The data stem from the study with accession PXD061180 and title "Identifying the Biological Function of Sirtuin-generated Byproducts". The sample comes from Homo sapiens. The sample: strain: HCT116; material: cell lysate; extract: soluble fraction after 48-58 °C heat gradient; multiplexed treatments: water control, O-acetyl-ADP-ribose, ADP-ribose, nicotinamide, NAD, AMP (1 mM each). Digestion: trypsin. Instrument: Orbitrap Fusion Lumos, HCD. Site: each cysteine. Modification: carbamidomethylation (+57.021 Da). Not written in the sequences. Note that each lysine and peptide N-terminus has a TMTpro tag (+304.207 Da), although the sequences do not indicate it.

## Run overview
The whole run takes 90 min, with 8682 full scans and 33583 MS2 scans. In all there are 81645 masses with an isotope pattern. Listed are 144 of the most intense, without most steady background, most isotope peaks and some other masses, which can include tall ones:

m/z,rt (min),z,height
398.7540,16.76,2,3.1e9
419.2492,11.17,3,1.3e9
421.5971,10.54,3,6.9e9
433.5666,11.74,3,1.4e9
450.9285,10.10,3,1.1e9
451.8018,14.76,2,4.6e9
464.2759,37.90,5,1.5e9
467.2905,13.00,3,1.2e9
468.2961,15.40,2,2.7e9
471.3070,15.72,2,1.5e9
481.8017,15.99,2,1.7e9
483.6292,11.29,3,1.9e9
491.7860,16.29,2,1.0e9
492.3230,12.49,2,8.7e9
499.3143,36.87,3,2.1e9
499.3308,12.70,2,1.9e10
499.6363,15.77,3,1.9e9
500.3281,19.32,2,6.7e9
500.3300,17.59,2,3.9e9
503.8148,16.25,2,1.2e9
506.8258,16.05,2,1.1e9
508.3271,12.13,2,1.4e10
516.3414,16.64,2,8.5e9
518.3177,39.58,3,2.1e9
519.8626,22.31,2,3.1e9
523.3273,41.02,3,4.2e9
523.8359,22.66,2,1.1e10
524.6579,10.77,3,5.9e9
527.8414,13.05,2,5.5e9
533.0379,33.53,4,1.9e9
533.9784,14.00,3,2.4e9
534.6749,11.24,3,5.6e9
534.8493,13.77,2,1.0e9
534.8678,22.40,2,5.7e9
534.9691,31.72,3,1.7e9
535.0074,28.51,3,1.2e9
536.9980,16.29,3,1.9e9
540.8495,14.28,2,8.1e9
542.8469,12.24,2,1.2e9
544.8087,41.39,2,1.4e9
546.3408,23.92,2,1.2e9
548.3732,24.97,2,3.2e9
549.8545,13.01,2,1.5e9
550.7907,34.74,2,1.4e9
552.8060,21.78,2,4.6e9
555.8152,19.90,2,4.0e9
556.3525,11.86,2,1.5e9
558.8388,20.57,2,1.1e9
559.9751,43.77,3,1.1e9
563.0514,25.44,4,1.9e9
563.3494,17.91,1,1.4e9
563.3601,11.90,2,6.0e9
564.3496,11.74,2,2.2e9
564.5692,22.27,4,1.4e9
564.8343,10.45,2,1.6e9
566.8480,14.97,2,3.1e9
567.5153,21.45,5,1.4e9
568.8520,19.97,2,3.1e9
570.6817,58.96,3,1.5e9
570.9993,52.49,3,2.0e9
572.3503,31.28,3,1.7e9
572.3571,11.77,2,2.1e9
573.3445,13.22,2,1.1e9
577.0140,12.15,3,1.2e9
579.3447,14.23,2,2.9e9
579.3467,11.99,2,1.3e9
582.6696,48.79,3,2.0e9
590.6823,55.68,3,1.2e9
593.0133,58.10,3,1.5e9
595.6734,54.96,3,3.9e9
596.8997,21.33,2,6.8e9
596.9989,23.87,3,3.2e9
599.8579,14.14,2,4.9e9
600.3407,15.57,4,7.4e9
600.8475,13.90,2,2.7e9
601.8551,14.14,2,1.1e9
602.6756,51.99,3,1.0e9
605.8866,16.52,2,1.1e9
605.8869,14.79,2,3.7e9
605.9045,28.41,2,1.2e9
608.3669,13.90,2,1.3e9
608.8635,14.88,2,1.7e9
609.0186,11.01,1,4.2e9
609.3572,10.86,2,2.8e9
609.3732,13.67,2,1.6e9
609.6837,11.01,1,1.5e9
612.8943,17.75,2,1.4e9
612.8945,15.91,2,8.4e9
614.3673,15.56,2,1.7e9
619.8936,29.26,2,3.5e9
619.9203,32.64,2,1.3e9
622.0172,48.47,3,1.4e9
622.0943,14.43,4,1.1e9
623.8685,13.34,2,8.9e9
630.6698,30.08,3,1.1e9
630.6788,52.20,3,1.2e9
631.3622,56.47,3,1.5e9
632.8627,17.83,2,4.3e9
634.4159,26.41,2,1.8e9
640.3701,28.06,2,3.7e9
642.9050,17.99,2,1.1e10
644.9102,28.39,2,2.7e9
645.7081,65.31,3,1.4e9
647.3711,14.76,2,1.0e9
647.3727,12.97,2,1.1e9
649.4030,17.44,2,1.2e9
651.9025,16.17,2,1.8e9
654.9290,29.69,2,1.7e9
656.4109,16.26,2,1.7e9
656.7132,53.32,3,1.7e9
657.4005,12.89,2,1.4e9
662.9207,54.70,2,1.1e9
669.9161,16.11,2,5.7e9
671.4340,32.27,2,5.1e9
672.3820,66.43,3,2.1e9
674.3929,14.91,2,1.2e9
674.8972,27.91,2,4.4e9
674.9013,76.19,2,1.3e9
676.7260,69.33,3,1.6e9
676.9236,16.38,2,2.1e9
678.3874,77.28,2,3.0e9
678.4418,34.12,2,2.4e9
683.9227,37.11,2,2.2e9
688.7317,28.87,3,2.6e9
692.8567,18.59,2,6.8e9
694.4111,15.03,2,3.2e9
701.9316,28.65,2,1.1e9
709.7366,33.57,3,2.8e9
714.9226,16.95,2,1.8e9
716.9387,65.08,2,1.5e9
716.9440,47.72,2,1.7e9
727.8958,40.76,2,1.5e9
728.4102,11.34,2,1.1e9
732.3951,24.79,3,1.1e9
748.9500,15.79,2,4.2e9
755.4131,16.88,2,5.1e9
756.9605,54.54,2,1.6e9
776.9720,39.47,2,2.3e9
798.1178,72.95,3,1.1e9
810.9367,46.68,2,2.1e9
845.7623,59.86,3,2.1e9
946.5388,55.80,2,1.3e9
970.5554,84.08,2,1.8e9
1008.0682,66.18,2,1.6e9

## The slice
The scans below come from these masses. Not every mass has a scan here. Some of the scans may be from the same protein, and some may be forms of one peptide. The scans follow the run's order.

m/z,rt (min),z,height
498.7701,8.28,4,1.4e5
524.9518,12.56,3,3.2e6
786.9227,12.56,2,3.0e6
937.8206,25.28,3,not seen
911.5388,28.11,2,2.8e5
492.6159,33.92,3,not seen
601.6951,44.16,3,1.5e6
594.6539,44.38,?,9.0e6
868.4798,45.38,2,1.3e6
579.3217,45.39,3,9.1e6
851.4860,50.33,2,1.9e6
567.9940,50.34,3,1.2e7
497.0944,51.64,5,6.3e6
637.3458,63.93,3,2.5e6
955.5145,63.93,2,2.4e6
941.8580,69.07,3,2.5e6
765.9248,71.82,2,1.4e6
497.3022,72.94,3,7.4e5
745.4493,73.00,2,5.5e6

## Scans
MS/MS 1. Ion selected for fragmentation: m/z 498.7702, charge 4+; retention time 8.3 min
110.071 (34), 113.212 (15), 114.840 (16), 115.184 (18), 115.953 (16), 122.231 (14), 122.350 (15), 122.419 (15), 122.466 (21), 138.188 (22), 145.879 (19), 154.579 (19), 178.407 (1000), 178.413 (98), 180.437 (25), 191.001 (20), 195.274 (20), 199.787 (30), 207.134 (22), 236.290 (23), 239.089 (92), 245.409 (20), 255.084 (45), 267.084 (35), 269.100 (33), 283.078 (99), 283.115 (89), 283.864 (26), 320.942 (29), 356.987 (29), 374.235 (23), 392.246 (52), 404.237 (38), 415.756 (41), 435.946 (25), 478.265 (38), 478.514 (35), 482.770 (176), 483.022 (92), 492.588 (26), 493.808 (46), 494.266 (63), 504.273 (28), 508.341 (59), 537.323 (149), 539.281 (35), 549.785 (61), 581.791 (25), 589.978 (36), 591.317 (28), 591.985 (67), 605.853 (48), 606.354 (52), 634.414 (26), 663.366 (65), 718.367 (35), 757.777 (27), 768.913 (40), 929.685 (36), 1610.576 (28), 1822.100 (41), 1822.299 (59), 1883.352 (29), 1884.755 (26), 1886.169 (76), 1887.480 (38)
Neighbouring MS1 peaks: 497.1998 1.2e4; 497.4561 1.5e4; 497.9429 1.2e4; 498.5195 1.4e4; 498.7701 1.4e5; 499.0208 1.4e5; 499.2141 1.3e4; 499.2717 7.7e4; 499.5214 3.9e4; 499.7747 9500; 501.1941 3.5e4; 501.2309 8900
Peaks accounted for: {"110.071": "H immonium", "392.246": "b1", "404.237": "y8+++", "415.756": "y5++", "482.770": "precursor-CH4SO++++", "483.022": "precursor-CH4SO++++ isotope", "493.808": "y6++", "494.266": "precursor-H2O++++", "508.341": "y2", "537.323": "y7++", "539.281": "b2", "605.853": "y8++", "606.354": "y8++ isotope", "663.366": "y9++", "718.367": "b4-CH4SO"}
Candidate: SM[Oxidation]QDHSRPPQGK, 99%
Source protein: Gem-associated protein 5 (GEMIN5, Q8TEQ6)

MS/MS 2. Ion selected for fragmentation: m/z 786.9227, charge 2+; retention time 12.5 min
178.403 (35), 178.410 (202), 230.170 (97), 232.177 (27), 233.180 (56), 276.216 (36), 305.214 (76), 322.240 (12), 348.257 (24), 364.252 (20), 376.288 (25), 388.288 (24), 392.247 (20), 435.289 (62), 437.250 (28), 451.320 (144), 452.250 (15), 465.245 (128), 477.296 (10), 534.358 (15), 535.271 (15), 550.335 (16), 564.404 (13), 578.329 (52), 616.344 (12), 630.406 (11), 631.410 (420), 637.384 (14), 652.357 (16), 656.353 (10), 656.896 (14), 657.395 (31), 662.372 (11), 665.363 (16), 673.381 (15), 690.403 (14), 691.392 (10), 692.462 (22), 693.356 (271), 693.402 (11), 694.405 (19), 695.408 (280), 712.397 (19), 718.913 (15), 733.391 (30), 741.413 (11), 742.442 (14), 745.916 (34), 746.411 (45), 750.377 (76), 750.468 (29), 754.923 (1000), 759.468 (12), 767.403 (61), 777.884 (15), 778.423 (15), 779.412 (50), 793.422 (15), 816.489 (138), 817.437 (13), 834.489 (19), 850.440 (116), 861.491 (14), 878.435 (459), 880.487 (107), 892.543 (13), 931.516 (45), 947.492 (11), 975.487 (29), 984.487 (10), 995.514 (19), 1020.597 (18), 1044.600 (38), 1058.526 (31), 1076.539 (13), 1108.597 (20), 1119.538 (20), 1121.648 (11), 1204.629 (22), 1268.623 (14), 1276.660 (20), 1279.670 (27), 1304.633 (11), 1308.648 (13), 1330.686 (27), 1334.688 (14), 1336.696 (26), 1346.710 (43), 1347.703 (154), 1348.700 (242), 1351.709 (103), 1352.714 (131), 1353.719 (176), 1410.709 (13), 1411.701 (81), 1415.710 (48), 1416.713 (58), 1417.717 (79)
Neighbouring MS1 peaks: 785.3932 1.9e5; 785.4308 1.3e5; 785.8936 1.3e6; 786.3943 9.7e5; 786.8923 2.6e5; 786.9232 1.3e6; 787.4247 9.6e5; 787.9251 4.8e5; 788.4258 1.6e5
Peaks accounted for: {"305.214": "whole tag", "437.250": "a1", "451.320": "y1", "465.245": "b1", "534.358": "y2-CH4SO", "550.335": "a2", "578.329": "b2", "631.410": "y3-CH4SO", "665.363": "a3", "693.356": "b3", "695.408": "y3", "750.377": "b4", "754.923": "precursor-CH4SO++", "759.468": "y4-CH4SO", "816.489": "y5-CH4SO", "850.440": "a5", "878.435": "b5", "880.487": "y5", "931.516": "y6-CH4SO", "947.492": "a6", "975.487": "b6", "995.514": "y6", "1044.600": "y7-CH4SO", "1058.526": "b7-CH4SO", "1108.597": "y7"}
Candidate: CLDGQPM[Oxidation]K, 99%
Source protein: Polymerase delta-interacting protein 3 (POLDIP3, Q9BY77)

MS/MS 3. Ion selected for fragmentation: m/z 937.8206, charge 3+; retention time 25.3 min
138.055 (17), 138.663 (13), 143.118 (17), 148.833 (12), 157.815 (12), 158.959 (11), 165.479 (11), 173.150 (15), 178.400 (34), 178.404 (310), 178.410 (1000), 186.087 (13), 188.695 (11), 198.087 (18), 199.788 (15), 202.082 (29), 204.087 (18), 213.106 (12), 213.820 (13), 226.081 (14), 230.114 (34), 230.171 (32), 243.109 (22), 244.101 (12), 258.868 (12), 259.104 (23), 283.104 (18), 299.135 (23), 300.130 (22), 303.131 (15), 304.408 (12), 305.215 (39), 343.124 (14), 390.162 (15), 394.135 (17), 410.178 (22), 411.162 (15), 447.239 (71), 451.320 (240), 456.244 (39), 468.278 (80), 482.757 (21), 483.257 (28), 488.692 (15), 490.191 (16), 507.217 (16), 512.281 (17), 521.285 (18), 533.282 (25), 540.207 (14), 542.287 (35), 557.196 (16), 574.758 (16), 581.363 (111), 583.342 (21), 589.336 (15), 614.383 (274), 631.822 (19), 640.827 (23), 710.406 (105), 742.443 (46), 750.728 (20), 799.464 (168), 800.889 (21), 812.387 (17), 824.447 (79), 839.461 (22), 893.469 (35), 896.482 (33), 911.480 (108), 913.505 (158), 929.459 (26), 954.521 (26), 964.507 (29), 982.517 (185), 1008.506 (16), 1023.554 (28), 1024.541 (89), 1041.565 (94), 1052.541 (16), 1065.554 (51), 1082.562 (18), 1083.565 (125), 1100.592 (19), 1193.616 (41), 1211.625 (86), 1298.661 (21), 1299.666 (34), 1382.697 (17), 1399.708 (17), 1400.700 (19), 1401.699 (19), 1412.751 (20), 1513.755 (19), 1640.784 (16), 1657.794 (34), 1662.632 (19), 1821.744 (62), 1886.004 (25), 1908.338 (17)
Peaks accounted for: {"186.087": "int(GQ)", "202.082": "int(NS)", "230.114": "int(TQ)", "243.109": "int(QN)", "259.104": "int(NSG)", "300.130": "int(QNG)", "303.131": "int(STN)", "305.215": "whole tag", "390.162": "int(STNS)", "451.320": "y1", "468.278": "b1", "521.285": "y6++", "581.363": "b2", "614.383": "y2", "710.406": "b3", "742.443": "y3", "799.464": "y4", "824.447": "b4", "893.469": "b5-H2O", "896.482": "y5-NH3", "911.480": "b5", "913.505": "y5", "954.521": "a6", "964.507": "b6-H2O", "982.517": "b6", "1024.541": "y6-NH3", "1041.565": "y6", "1065.554": "b7-H2O", "1083.565": "b7", "1193.616": "b8-H2O", "1211.625": "b8", "1298.661": "b9", "1399.708": "b10", "1400.700": "b10 isotope", "1401.699": "b10 2nd isotope", "1412.751": "y10", "1513.755": "b11", "1640.784": "b13-NH3", "1657.794": "b13"}
Candidate: YLENSATQSTNSGIQNGQYK, 99%
Source protein: E3 ubiquitin-protein ligase XIAP (XIAP, P98170)

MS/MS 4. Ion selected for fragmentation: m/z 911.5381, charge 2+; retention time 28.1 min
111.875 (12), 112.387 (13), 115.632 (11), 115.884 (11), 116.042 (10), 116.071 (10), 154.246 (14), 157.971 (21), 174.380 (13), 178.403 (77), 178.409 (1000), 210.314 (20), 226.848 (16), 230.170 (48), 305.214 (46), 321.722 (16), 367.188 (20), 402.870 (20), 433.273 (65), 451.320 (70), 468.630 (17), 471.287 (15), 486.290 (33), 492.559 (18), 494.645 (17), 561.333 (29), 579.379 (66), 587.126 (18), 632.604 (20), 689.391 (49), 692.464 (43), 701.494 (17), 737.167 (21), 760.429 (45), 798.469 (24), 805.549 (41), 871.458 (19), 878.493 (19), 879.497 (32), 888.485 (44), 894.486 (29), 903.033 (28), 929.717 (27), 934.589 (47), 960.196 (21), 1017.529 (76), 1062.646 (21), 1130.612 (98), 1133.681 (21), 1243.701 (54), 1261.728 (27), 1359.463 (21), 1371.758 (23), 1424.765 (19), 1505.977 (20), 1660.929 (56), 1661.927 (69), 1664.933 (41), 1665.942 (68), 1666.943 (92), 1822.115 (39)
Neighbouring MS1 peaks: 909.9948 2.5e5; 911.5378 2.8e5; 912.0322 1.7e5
Peaks accounted for: {"305.214": "whole tag", "433.273": "b1", "451.320": "y1", "561.333": "b2", "579.379": "y2", "689.391": "b3", "692.464": "y3", "760.429": "b4", "805.549": "y4", "871.458": "b5-NH3", "888.485": "b5", "903.033": "precursor-NH3++", "934.589": "y5", "1017.529": "b6", "1062.646": "y6", "1130.612": "b7", "1133.681": "y7", "1243.701": "b8", "1371.758": "b9"}
Candidate: QQQAQELLQK, 99%
Source protein: Gem-associated protein 5 (GEMIN5, Q8TEQ6)

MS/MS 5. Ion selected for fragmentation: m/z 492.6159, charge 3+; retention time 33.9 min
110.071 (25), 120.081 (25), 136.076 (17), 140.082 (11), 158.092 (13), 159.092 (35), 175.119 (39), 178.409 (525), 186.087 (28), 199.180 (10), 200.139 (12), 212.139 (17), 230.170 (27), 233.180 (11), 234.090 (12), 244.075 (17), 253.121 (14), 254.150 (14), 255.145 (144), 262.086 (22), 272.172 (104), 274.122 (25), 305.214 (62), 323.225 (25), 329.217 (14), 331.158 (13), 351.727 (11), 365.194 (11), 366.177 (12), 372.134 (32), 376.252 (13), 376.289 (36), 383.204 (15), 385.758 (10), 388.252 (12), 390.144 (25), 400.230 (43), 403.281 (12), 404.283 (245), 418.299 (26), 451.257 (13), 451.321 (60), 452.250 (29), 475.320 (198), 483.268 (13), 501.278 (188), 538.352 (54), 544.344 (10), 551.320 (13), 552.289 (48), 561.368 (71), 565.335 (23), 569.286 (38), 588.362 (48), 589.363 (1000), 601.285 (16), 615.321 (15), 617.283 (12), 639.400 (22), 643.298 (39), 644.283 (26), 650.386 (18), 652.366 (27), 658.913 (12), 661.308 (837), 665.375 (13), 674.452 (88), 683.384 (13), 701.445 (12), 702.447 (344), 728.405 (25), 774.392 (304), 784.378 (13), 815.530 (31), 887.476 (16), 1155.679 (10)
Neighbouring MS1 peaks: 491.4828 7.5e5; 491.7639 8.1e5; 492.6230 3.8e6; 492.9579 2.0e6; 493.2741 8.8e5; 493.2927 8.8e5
Peaks accounted for: {"158.092": "y1-NH3", "175.119": "y1", "186.087": "int(AN)", "234.090": "int(CT-CO)", "244.075": "int(CT-H2O)", "255.145": "y2-NH3", "262.086": "int(CT)", "272.172": "y2", "274.122": "int(IC)", "305.214": "whole tag", "331.158": "y5++", "372.134": "int(CTQ-H2O)", "376.289": "a1", "383.204": "y3-NH3", "390.144": "int(CTQ)", "400.230": "y3", "404.283": "b1", "475.320": "b2", "483.268": "y4-H2O", "501.278": "y4", "561.368": "a3", "589.363": "b3", "643.298": "y5-H2O", "644.283": "y5-NH3", "661.308": "y5", "674.452": "a4", "702.447": "b4", "774.392": "y6", "815.530": "b5", "887.476": "y7"}
Candidate: VANIICTQPR, 99%
Source protein: Putative ATP-dependent RNA helicase DHX57 (DHX57, Q6P158)

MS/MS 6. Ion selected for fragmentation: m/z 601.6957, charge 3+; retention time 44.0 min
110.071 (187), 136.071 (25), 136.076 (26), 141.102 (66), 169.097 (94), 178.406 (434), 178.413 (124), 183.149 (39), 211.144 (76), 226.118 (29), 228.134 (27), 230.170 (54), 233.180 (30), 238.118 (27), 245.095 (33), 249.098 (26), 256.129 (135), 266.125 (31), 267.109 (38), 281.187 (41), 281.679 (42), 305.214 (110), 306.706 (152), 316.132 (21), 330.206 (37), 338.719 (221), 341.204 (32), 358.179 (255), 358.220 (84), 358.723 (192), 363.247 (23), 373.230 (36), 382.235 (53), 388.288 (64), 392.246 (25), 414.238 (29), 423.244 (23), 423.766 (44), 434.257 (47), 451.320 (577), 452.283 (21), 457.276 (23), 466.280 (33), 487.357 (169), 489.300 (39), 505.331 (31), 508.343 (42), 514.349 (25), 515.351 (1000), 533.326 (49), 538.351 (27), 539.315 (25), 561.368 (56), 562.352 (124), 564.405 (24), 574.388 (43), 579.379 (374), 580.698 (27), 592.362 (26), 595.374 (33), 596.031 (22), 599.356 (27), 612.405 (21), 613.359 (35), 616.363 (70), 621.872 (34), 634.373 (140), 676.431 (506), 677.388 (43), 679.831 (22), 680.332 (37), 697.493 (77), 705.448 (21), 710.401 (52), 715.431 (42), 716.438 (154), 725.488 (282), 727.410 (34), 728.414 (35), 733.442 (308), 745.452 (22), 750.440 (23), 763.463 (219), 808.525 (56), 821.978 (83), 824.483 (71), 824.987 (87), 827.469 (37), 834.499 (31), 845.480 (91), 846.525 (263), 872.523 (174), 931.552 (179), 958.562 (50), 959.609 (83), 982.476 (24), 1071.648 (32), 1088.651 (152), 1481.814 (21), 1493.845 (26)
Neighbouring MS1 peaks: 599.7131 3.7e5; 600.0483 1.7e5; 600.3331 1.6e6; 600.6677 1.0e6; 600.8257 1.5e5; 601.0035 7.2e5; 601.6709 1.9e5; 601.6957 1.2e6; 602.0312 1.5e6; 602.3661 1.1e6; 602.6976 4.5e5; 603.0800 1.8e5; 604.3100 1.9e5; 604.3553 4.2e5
Peaks accounted for: {"141.102": "int(PA-CO)", "169.097": "int(PA)", "183.149": "int(IP-CO)", "211.144": "int(IP)", "226.118": "int(PQ)", "238.118": "int(PAS-H2O)", "245.095": "int(M[Oxidation]P)", "256.129": "int(PAS)", "281.679": "y2-NH3++", "305.214": "whole tag", "316.132": "int(M[Oxidation]PA)", "330.206": "y3-NH3++", "338.719": "y3++", "358.179": "int(PIM[Oxidation])", "373.230": "y4-H2O++", "382.235": "y4++", "451.320": "y1", "457.276": "y6-H2O++", "466.280": "y6++", "487.357": "a2", "515.351": "b2", "561.368": "y2-H2O", "562.352": "y2-NH3", "579.379": "y2", "612.405": "b3", "676.431": "y3", "697.493": "a4", "725.488": "b4", "745.452": "y4-H2O", "763.463": "y4", "808.525": "b5-CH4SO", "834.499": "y5", "872.523": "b5", "931.552": "y6"}
Candidate: PIPIM[Oxidation]PASPQK, 99%
Source protein: Dynamin-1-like protein (DNM1L, O00429)

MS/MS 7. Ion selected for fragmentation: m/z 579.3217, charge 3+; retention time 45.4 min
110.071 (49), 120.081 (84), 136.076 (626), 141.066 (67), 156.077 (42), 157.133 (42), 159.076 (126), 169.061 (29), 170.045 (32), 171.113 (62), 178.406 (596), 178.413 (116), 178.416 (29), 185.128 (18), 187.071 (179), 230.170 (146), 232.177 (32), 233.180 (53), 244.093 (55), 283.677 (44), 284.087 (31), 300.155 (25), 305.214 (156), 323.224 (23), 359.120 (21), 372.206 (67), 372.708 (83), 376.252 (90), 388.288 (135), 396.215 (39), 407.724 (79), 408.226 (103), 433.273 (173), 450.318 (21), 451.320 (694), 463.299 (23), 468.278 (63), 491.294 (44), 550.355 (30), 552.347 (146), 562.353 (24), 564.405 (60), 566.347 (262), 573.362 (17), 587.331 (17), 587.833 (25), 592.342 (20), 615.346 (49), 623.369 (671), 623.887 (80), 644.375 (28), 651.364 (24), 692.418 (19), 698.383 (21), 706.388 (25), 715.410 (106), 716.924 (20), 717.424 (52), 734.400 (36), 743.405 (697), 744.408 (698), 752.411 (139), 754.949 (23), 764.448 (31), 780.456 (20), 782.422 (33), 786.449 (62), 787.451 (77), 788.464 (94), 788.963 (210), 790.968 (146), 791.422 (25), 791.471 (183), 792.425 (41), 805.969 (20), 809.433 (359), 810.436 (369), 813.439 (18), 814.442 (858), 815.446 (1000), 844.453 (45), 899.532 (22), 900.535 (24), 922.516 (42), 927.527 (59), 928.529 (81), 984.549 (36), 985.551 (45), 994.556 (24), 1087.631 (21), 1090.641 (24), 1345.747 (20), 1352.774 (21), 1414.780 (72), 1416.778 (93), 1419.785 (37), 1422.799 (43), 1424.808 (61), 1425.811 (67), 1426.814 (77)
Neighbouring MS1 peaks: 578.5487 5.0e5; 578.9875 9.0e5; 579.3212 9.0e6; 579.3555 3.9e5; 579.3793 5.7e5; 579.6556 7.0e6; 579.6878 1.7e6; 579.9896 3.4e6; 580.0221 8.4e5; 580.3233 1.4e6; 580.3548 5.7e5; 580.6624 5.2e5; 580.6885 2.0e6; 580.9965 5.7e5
Peaks accounted for: {"120.081": "F immonium", "136.076": "Y immonium", "157.133": "int(AL-CO)", "159.076": "int(GE-CO)", "169.061": "int(GE-H2O)", "171.113": "int(LG)", "185.128": "int(AL)", "187.071": "int(GE)", "244.093": "int(GEG)", "283.677": "y2++", "300.155": "int(LGE)", "305.214": "whole tag", "359.120": "int(GEGD)", "376.252": "b1", "396.215": "y5-H2O++", "433.273": "b2", "451.320": "y1", "552.347": "a3", "566.347": "y2", "623.369": "y3", "715.410": "a4", "734.400": "y4-H2O", "743.405": "b4", "752.411": "y4", "786.449": "a5", "791.422": "y5-H2O", "809.433": "y5", "810.436": "y5 isotope", "814.442": "b5", "899.532": "a6", "900.535": "a6 isotope", "922.516": "y6", "927.527": "b6", "984.549": "b7"}
Candidate: AGFYALGEGDK, 99%
Source protein: E3 ubiquitin-protein ligase XIAP (XIAP, P98170)

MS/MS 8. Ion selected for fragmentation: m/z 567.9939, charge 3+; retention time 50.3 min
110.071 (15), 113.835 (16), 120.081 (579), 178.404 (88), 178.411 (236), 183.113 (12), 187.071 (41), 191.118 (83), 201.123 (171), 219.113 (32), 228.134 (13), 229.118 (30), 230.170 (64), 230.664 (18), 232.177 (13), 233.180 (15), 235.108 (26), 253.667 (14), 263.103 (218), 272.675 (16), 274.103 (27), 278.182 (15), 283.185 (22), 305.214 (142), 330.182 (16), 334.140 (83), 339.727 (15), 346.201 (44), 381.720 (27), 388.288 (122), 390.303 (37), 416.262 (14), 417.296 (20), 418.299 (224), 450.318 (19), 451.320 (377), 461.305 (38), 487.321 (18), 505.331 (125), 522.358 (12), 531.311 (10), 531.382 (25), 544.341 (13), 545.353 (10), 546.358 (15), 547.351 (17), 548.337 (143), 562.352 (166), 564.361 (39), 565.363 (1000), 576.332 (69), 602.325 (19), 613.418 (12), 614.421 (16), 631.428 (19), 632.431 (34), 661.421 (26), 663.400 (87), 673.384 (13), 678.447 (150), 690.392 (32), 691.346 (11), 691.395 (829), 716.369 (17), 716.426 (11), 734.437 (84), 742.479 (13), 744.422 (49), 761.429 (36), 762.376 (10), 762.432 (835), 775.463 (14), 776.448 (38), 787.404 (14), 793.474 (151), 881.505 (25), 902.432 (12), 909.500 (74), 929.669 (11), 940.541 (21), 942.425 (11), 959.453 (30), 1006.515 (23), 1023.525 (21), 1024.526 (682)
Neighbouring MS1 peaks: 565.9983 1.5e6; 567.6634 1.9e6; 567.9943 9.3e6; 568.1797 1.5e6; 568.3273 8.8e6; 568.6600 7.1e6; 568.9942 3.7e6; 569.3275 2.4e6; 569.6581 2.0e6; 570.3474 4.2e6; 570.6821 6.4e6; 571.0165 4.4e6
Peaks accounted for: {"120.081": "F immonium", "187.071": "int(GE)", "191.118": "int(AF-CO)", "201.123": "int(DI-CO)", "219.113": "int(AF)", "228.134": "int(IN)", "229.118": "int(DI)", "235.108": "int(FD-CO)", "263.103": "int(FD)", "274.103": "int(SGE)", "283.185": "y2++", "305.214": "whole tag", "334.140": "int(AFD)", "339.727": "y3++", "390.303": "a1", "418.299": "b1", "451.320": "y1", "487.321": "b2-H2O", "505.331": "b2", "544.341": "b3-H2O", "547.351": "y2-H2O", "548.337": "y2-NH3", "562.352": "b3", "565.363": "y2", "661.421": "y3-NH3", "663.400": "a4", "673.384": "b4-H2O", "678.447": "y3", "691.395": "b4", "734.437": "a5", "744.422": "b5-H2O", "762.432": "b5", "775.463": "y4-H2O", "776.448": "y4-NH3", "793.474": "y4", "881.505": "a6", "909.500": "b6", "940.541": "y5", "1006.515": "b7-H2O", "1024.526": "b7"}
Candidate: LSGEAFDINK, 99%
Source protein: Gem-associated protein 5 (GEMIN5, Q8TEQ6)

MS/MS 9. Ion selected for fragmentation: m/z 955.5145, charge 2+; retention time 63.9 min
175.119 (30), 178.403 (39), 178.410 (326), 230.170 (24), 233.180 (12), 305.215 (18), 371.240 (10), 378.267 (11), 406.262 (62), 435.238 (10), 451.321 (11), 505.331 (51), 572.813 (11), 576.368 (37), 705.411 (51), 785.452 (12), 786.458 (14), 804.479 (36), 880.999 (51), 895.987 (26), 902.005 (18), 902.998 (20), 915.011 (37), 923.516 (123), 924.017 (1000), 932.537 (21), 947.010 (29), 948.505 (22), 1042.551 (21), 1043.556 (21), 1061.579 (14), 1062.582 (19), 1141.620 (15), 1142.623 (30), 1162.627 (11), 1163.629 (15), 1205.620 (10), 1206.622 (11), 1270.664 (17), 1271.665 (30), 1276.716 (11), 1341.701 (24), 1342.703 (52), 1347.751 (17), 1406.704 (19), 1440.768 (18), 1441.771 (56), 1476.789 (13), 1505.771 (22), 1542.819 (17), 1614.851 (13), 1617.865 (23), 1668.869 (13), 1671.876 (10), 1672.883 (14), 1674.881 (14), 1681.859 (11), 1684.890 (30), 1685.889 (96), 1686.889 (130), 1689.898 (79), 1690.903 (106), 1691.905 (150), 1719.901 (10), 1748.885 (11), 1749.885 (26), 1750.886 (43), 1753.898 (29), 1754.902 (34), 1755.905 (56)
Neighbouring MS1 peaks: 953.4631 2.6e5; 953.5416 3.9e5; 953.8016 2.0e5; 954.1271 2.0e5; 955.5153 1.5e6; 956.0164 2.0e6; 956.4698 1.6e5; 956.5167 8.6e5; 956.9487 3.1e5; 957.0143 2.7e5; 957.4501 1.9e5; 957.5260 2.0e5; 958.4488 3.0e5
Peaks accounted for: {"175.119": "y1", "305.215": "whole tag", "371.240": "y3-CH4SO", "378.267": "a1", "406.262": "b1", "435.238": "y3", "505.331": "b2", "576.368": "b3", "705.411": "b4", "785.452": "y7-CH4SO", "804.479": "b5", "923.516": "precursor-CH4SO++", "932.537": "b6", "947.010": "precursor-NH3++", "1042.551": "y9-CH4SO", "1043.556": "y9-CH4SO isotope", "1061.579": "b7", "1141.620": "y10-CH4SO", "1162.627": "b8", "1163.629": "b8 isotope", "1205.620": "y10", "1206.622": "y10 isotope", "1270.664": "y11-CH4SO", "1341.701": "y12-CH4SO", "1440.768": "y13-CH4SO"}
Candidate: TVAEVQETLAEM[Oxidation]IR, 90%
Source protein: Gem-associated protein 5 (GEMIN5, Q8TEQ6)

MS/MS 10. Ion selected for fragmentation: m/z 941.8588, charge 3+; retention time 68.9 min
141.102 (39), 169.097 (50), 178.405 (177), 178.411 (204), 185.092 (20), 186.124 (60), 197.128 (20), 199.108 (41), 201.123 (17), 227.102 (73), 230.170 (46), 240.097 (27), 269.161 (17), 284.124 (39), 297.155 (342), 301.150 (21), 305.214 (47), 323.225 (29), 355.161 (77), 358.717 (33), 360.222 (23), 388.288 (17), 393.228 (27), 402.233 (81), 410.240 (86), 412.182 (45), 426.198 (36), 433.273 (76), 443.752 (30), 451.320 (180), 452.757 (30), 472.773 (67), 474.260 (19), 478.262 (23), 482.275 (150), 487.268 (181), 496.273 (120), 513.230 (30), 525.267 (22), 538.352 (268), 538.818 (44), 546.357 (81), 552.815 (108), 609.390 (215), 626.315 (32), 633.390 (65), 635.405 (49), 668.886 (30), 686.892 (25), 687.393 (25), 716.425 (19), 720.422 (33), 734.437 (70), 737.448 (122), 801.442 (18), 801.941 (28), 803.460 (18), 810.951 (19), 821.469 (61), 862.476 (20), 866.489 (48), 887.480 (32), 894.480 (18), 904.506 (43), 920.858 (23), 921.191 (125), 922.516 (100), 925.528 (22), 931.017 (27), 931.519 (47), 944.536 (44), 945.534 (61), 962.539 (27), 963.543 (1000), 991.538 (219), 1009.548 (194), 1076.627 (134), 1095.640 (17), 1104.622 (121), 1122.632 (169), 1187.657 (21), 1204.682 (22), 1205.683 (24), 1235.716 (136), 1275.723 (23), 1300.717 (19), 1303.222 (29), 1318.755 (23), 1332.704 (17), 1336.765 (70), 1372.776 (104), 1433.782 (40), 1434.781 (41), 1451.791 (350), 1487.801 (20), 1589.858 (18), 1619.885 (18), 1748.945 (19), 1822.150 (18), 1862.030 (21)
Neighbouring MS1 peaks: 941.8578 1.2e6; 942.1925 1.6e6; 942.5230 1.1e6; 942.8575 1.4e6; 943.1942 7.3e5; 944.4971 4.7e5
Peaks accounted for: {"141.102": "int(PA-CO)", "169.097": "int(PA)", "199.108": "int(PE-CO)", "201.123": "int(LS)", "227.102": "int(PE)", "284.124": "int(DPA)", "297.155": "int(PAQ)", "305.214": "whole tag", "355.161": "int(PEQ)", "360.222": "y4-H2O++", "410.240": "int(PAQL)", "412.182": "int(DPAQ)", "426.198": "int(PEQA)", "433.273": "b1", "451.320": "y1", "482.275": "y6++", "513.230": "int(PEQAS)", "538.352": "y2", "538.818": "y7++", "546.357": "b2", "609.390": "y3", "633.390": "b3", "686.892": "y10++", "687.393": "y10++ isotope", "716.425": "b4-H2O", "720.422": "y4-NH3", "734.437": "b4", "737.448": "y4", "803.460": "b5-H2O", "821.469": "b5", "866.489": "y5", "904.506": "b6-H2O", "922.516": "b6", "945.534": "y6-H2O", "963.543": "y6", "991.538": "b7-H2O", "1009.548": "b7", "1076.627": "y7", "1104.622": "b8-H2O", "1122.632": "b8", "1187.657": "y8-NH3", "1204.682": "y8", "1205.683": "y8 isotope", "1235.716": "b9", "1275.723": "y9", "1318.755": "b10-H2O", "1336.765": "b10", "1372.776": "y10", "1433.782": "b11-H2O", "1434.781": "b11-H2O isotope", "1451.791": "b11", "1487.801": "y11", "1619.885": "b13"}
Candidate: QLSTSTSILTDPAQLPEQASK, 99%
Source protein: MLX-interacting protein (MLXIP, Q9HAP2)

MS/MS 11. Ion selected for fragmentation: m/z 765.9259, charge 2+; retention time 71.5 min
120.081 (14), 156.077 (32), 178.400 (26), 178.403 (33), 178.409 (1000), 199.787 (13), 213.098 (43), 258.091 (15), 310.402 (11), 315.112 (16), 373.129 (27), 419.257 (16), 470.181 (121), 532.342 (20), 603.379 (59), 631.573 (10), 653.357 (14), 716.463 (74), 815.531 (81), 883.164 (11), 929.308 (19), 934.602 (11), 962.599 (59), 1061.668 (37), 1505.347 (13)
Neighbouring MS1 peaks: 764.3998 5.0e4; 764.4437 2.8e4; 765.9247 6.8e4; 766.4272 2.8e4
Peaks accounted for: {"120.081": "F immonium", "156.077": "y1", "213.098": "y2", "315.112": "int(PCG)", "373.129": "y3", "419.257": "b1", "470.181": "y4", "532.342": "b2", "603.379": "b3", "716.463": "b4", "815.531": "b5", "934.602": "a6", "962.599": "b6", "1061.668": "b7"}
Candidate: NIAIVFVPCGH, 99%
Source protein: E3 ubiquitin-protein ligase XIAP (XIAP, P98170)

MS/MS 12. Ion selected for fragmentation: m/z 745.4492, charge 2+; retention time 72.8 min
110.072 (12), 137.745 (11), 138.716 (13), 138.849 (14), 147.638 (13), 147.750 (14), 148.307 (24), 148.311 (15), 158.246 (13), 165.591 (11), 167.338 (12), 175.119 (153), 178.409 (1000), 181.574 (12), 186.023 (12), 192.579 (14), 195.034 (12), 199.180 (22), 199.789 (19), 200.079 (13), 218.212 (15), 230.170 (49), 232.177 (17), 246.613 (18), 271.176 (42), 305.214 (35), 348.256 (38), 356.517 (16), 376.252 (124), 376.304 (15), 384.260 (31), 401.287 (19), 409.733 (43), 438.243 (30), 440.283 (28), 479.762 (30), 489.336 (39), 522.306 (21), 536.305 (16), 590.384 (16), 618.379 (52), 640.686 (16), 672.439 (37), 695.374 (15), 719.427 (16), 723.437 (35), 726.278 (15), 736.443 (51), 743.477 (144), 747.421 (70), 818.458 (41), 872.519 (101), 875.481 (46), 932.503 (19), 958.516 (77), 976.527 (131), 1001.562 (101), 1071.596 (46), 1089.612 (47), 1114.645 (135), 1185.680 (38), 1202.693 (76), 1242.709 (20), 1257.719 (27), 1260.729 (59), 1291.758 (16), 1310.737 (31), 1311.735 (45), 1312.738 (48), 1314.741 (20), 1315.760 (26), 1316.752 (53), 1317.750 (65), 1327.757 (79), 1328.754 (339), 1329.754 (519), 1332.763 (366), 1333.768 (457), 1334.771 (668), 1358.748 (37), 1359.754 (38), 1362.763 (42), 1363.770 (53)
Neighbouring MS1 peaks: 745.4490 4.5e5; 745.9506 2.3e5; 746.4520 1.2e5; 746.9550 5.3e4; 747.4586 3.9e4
Peaks accounted for: {"175.119": "y1", "271.176": "y2-NH3", "305.214": "whole tag", "348.256": "a1", "376.252": "b1", "384.260": "y3-NH3", "401.287": "y3", "489.336": "b2", "590.384": "a3", "618.379": "b3", "672.439": "y6", "719.427": "a4", "736.443": "precursor-H2O++", "743.477": "y7", "747.421": "b4", "818.458": "b5", "872.519": "y8", "875.481": "b6", "958.516": "b7-H2O", "976.527": "b7", "1001.562": "y9", "1071.596": "b8-H2O", "1089.612": "b8", "1114.645": "y10", "1202.693": "b9"}
Candidate: ALEEAGTILLR, 99%
Source protein: tRNA endonuclease ANKZF1 (ANKZF1, Q9H8Y5)

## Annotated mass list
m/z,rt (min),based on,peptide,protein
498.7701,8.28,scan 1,SM[Oxidation]QDHSRPPQGK,GEMIN5
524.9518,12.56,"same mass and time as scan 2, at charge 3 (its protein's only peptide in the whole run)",CLDGQPM[Oxidation]K,POLDIP3 (rests on one peptide)
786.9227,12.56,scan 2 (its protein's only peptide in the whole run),CLDGQPM[Oxidation]K,POLDIP3 (rests on one peptide)
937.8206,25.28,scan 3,YLENSATQSTNSGIQNGQYK,XIAP
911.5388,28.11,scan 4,QQQAQELLQK,GEMIN5
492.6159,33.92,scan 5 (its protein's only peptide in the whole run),VANIICTQPR,DHX57 (rests on one peptide)
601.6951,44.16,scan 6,PIPIM[Oxidation]PASPQK,DNM1L
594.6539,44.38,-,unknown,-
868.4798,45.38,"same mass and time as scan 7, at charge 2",AGFYALGEGDK,XIAP
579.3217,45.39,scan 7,AGFYALGEGDK,XIAP
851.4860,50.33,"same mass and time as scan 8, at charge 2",LSGEAFDINK,GEMIN5
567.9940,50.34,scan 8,LSGEAFDINK,GEMIN5
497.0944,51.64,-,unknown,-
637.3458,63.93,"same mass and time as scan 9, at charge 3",TVAEVQETLAEM[Oxidation]IR,GEMIN5
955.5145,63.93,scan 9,TVAEVQETLAEM[Oxidation]IR,GEMIN5
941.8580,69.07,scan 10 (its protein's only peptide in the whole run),QLSTSTSILTDPAQLPEQASK,MLXIP (rests on one peptide)
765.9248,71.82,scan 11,NIAIVFVPCGH,XIAP
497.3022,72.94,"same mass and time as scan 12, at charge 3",ALEEAGTILLR,ANKZF1
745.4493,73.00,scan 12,ALEEAGTILLR,ANKZF1

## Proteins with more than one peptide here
- Scans 1, 4, 8 and 9: 4 peptides of Gem-associated protein 5 (GEMIN5, Q8TEQ6). These scans cover residues 515-524, 713-724, 1373-1386 and 1483-1492 of its 1508 residues.
- Scans 3, 7 and 11: 3 peptides of E3 ubiquitin-protein ligase XIAP (XIAP, P98170). These scans cover residues 97-116, 287-297 and 457-467 of its 497 residues.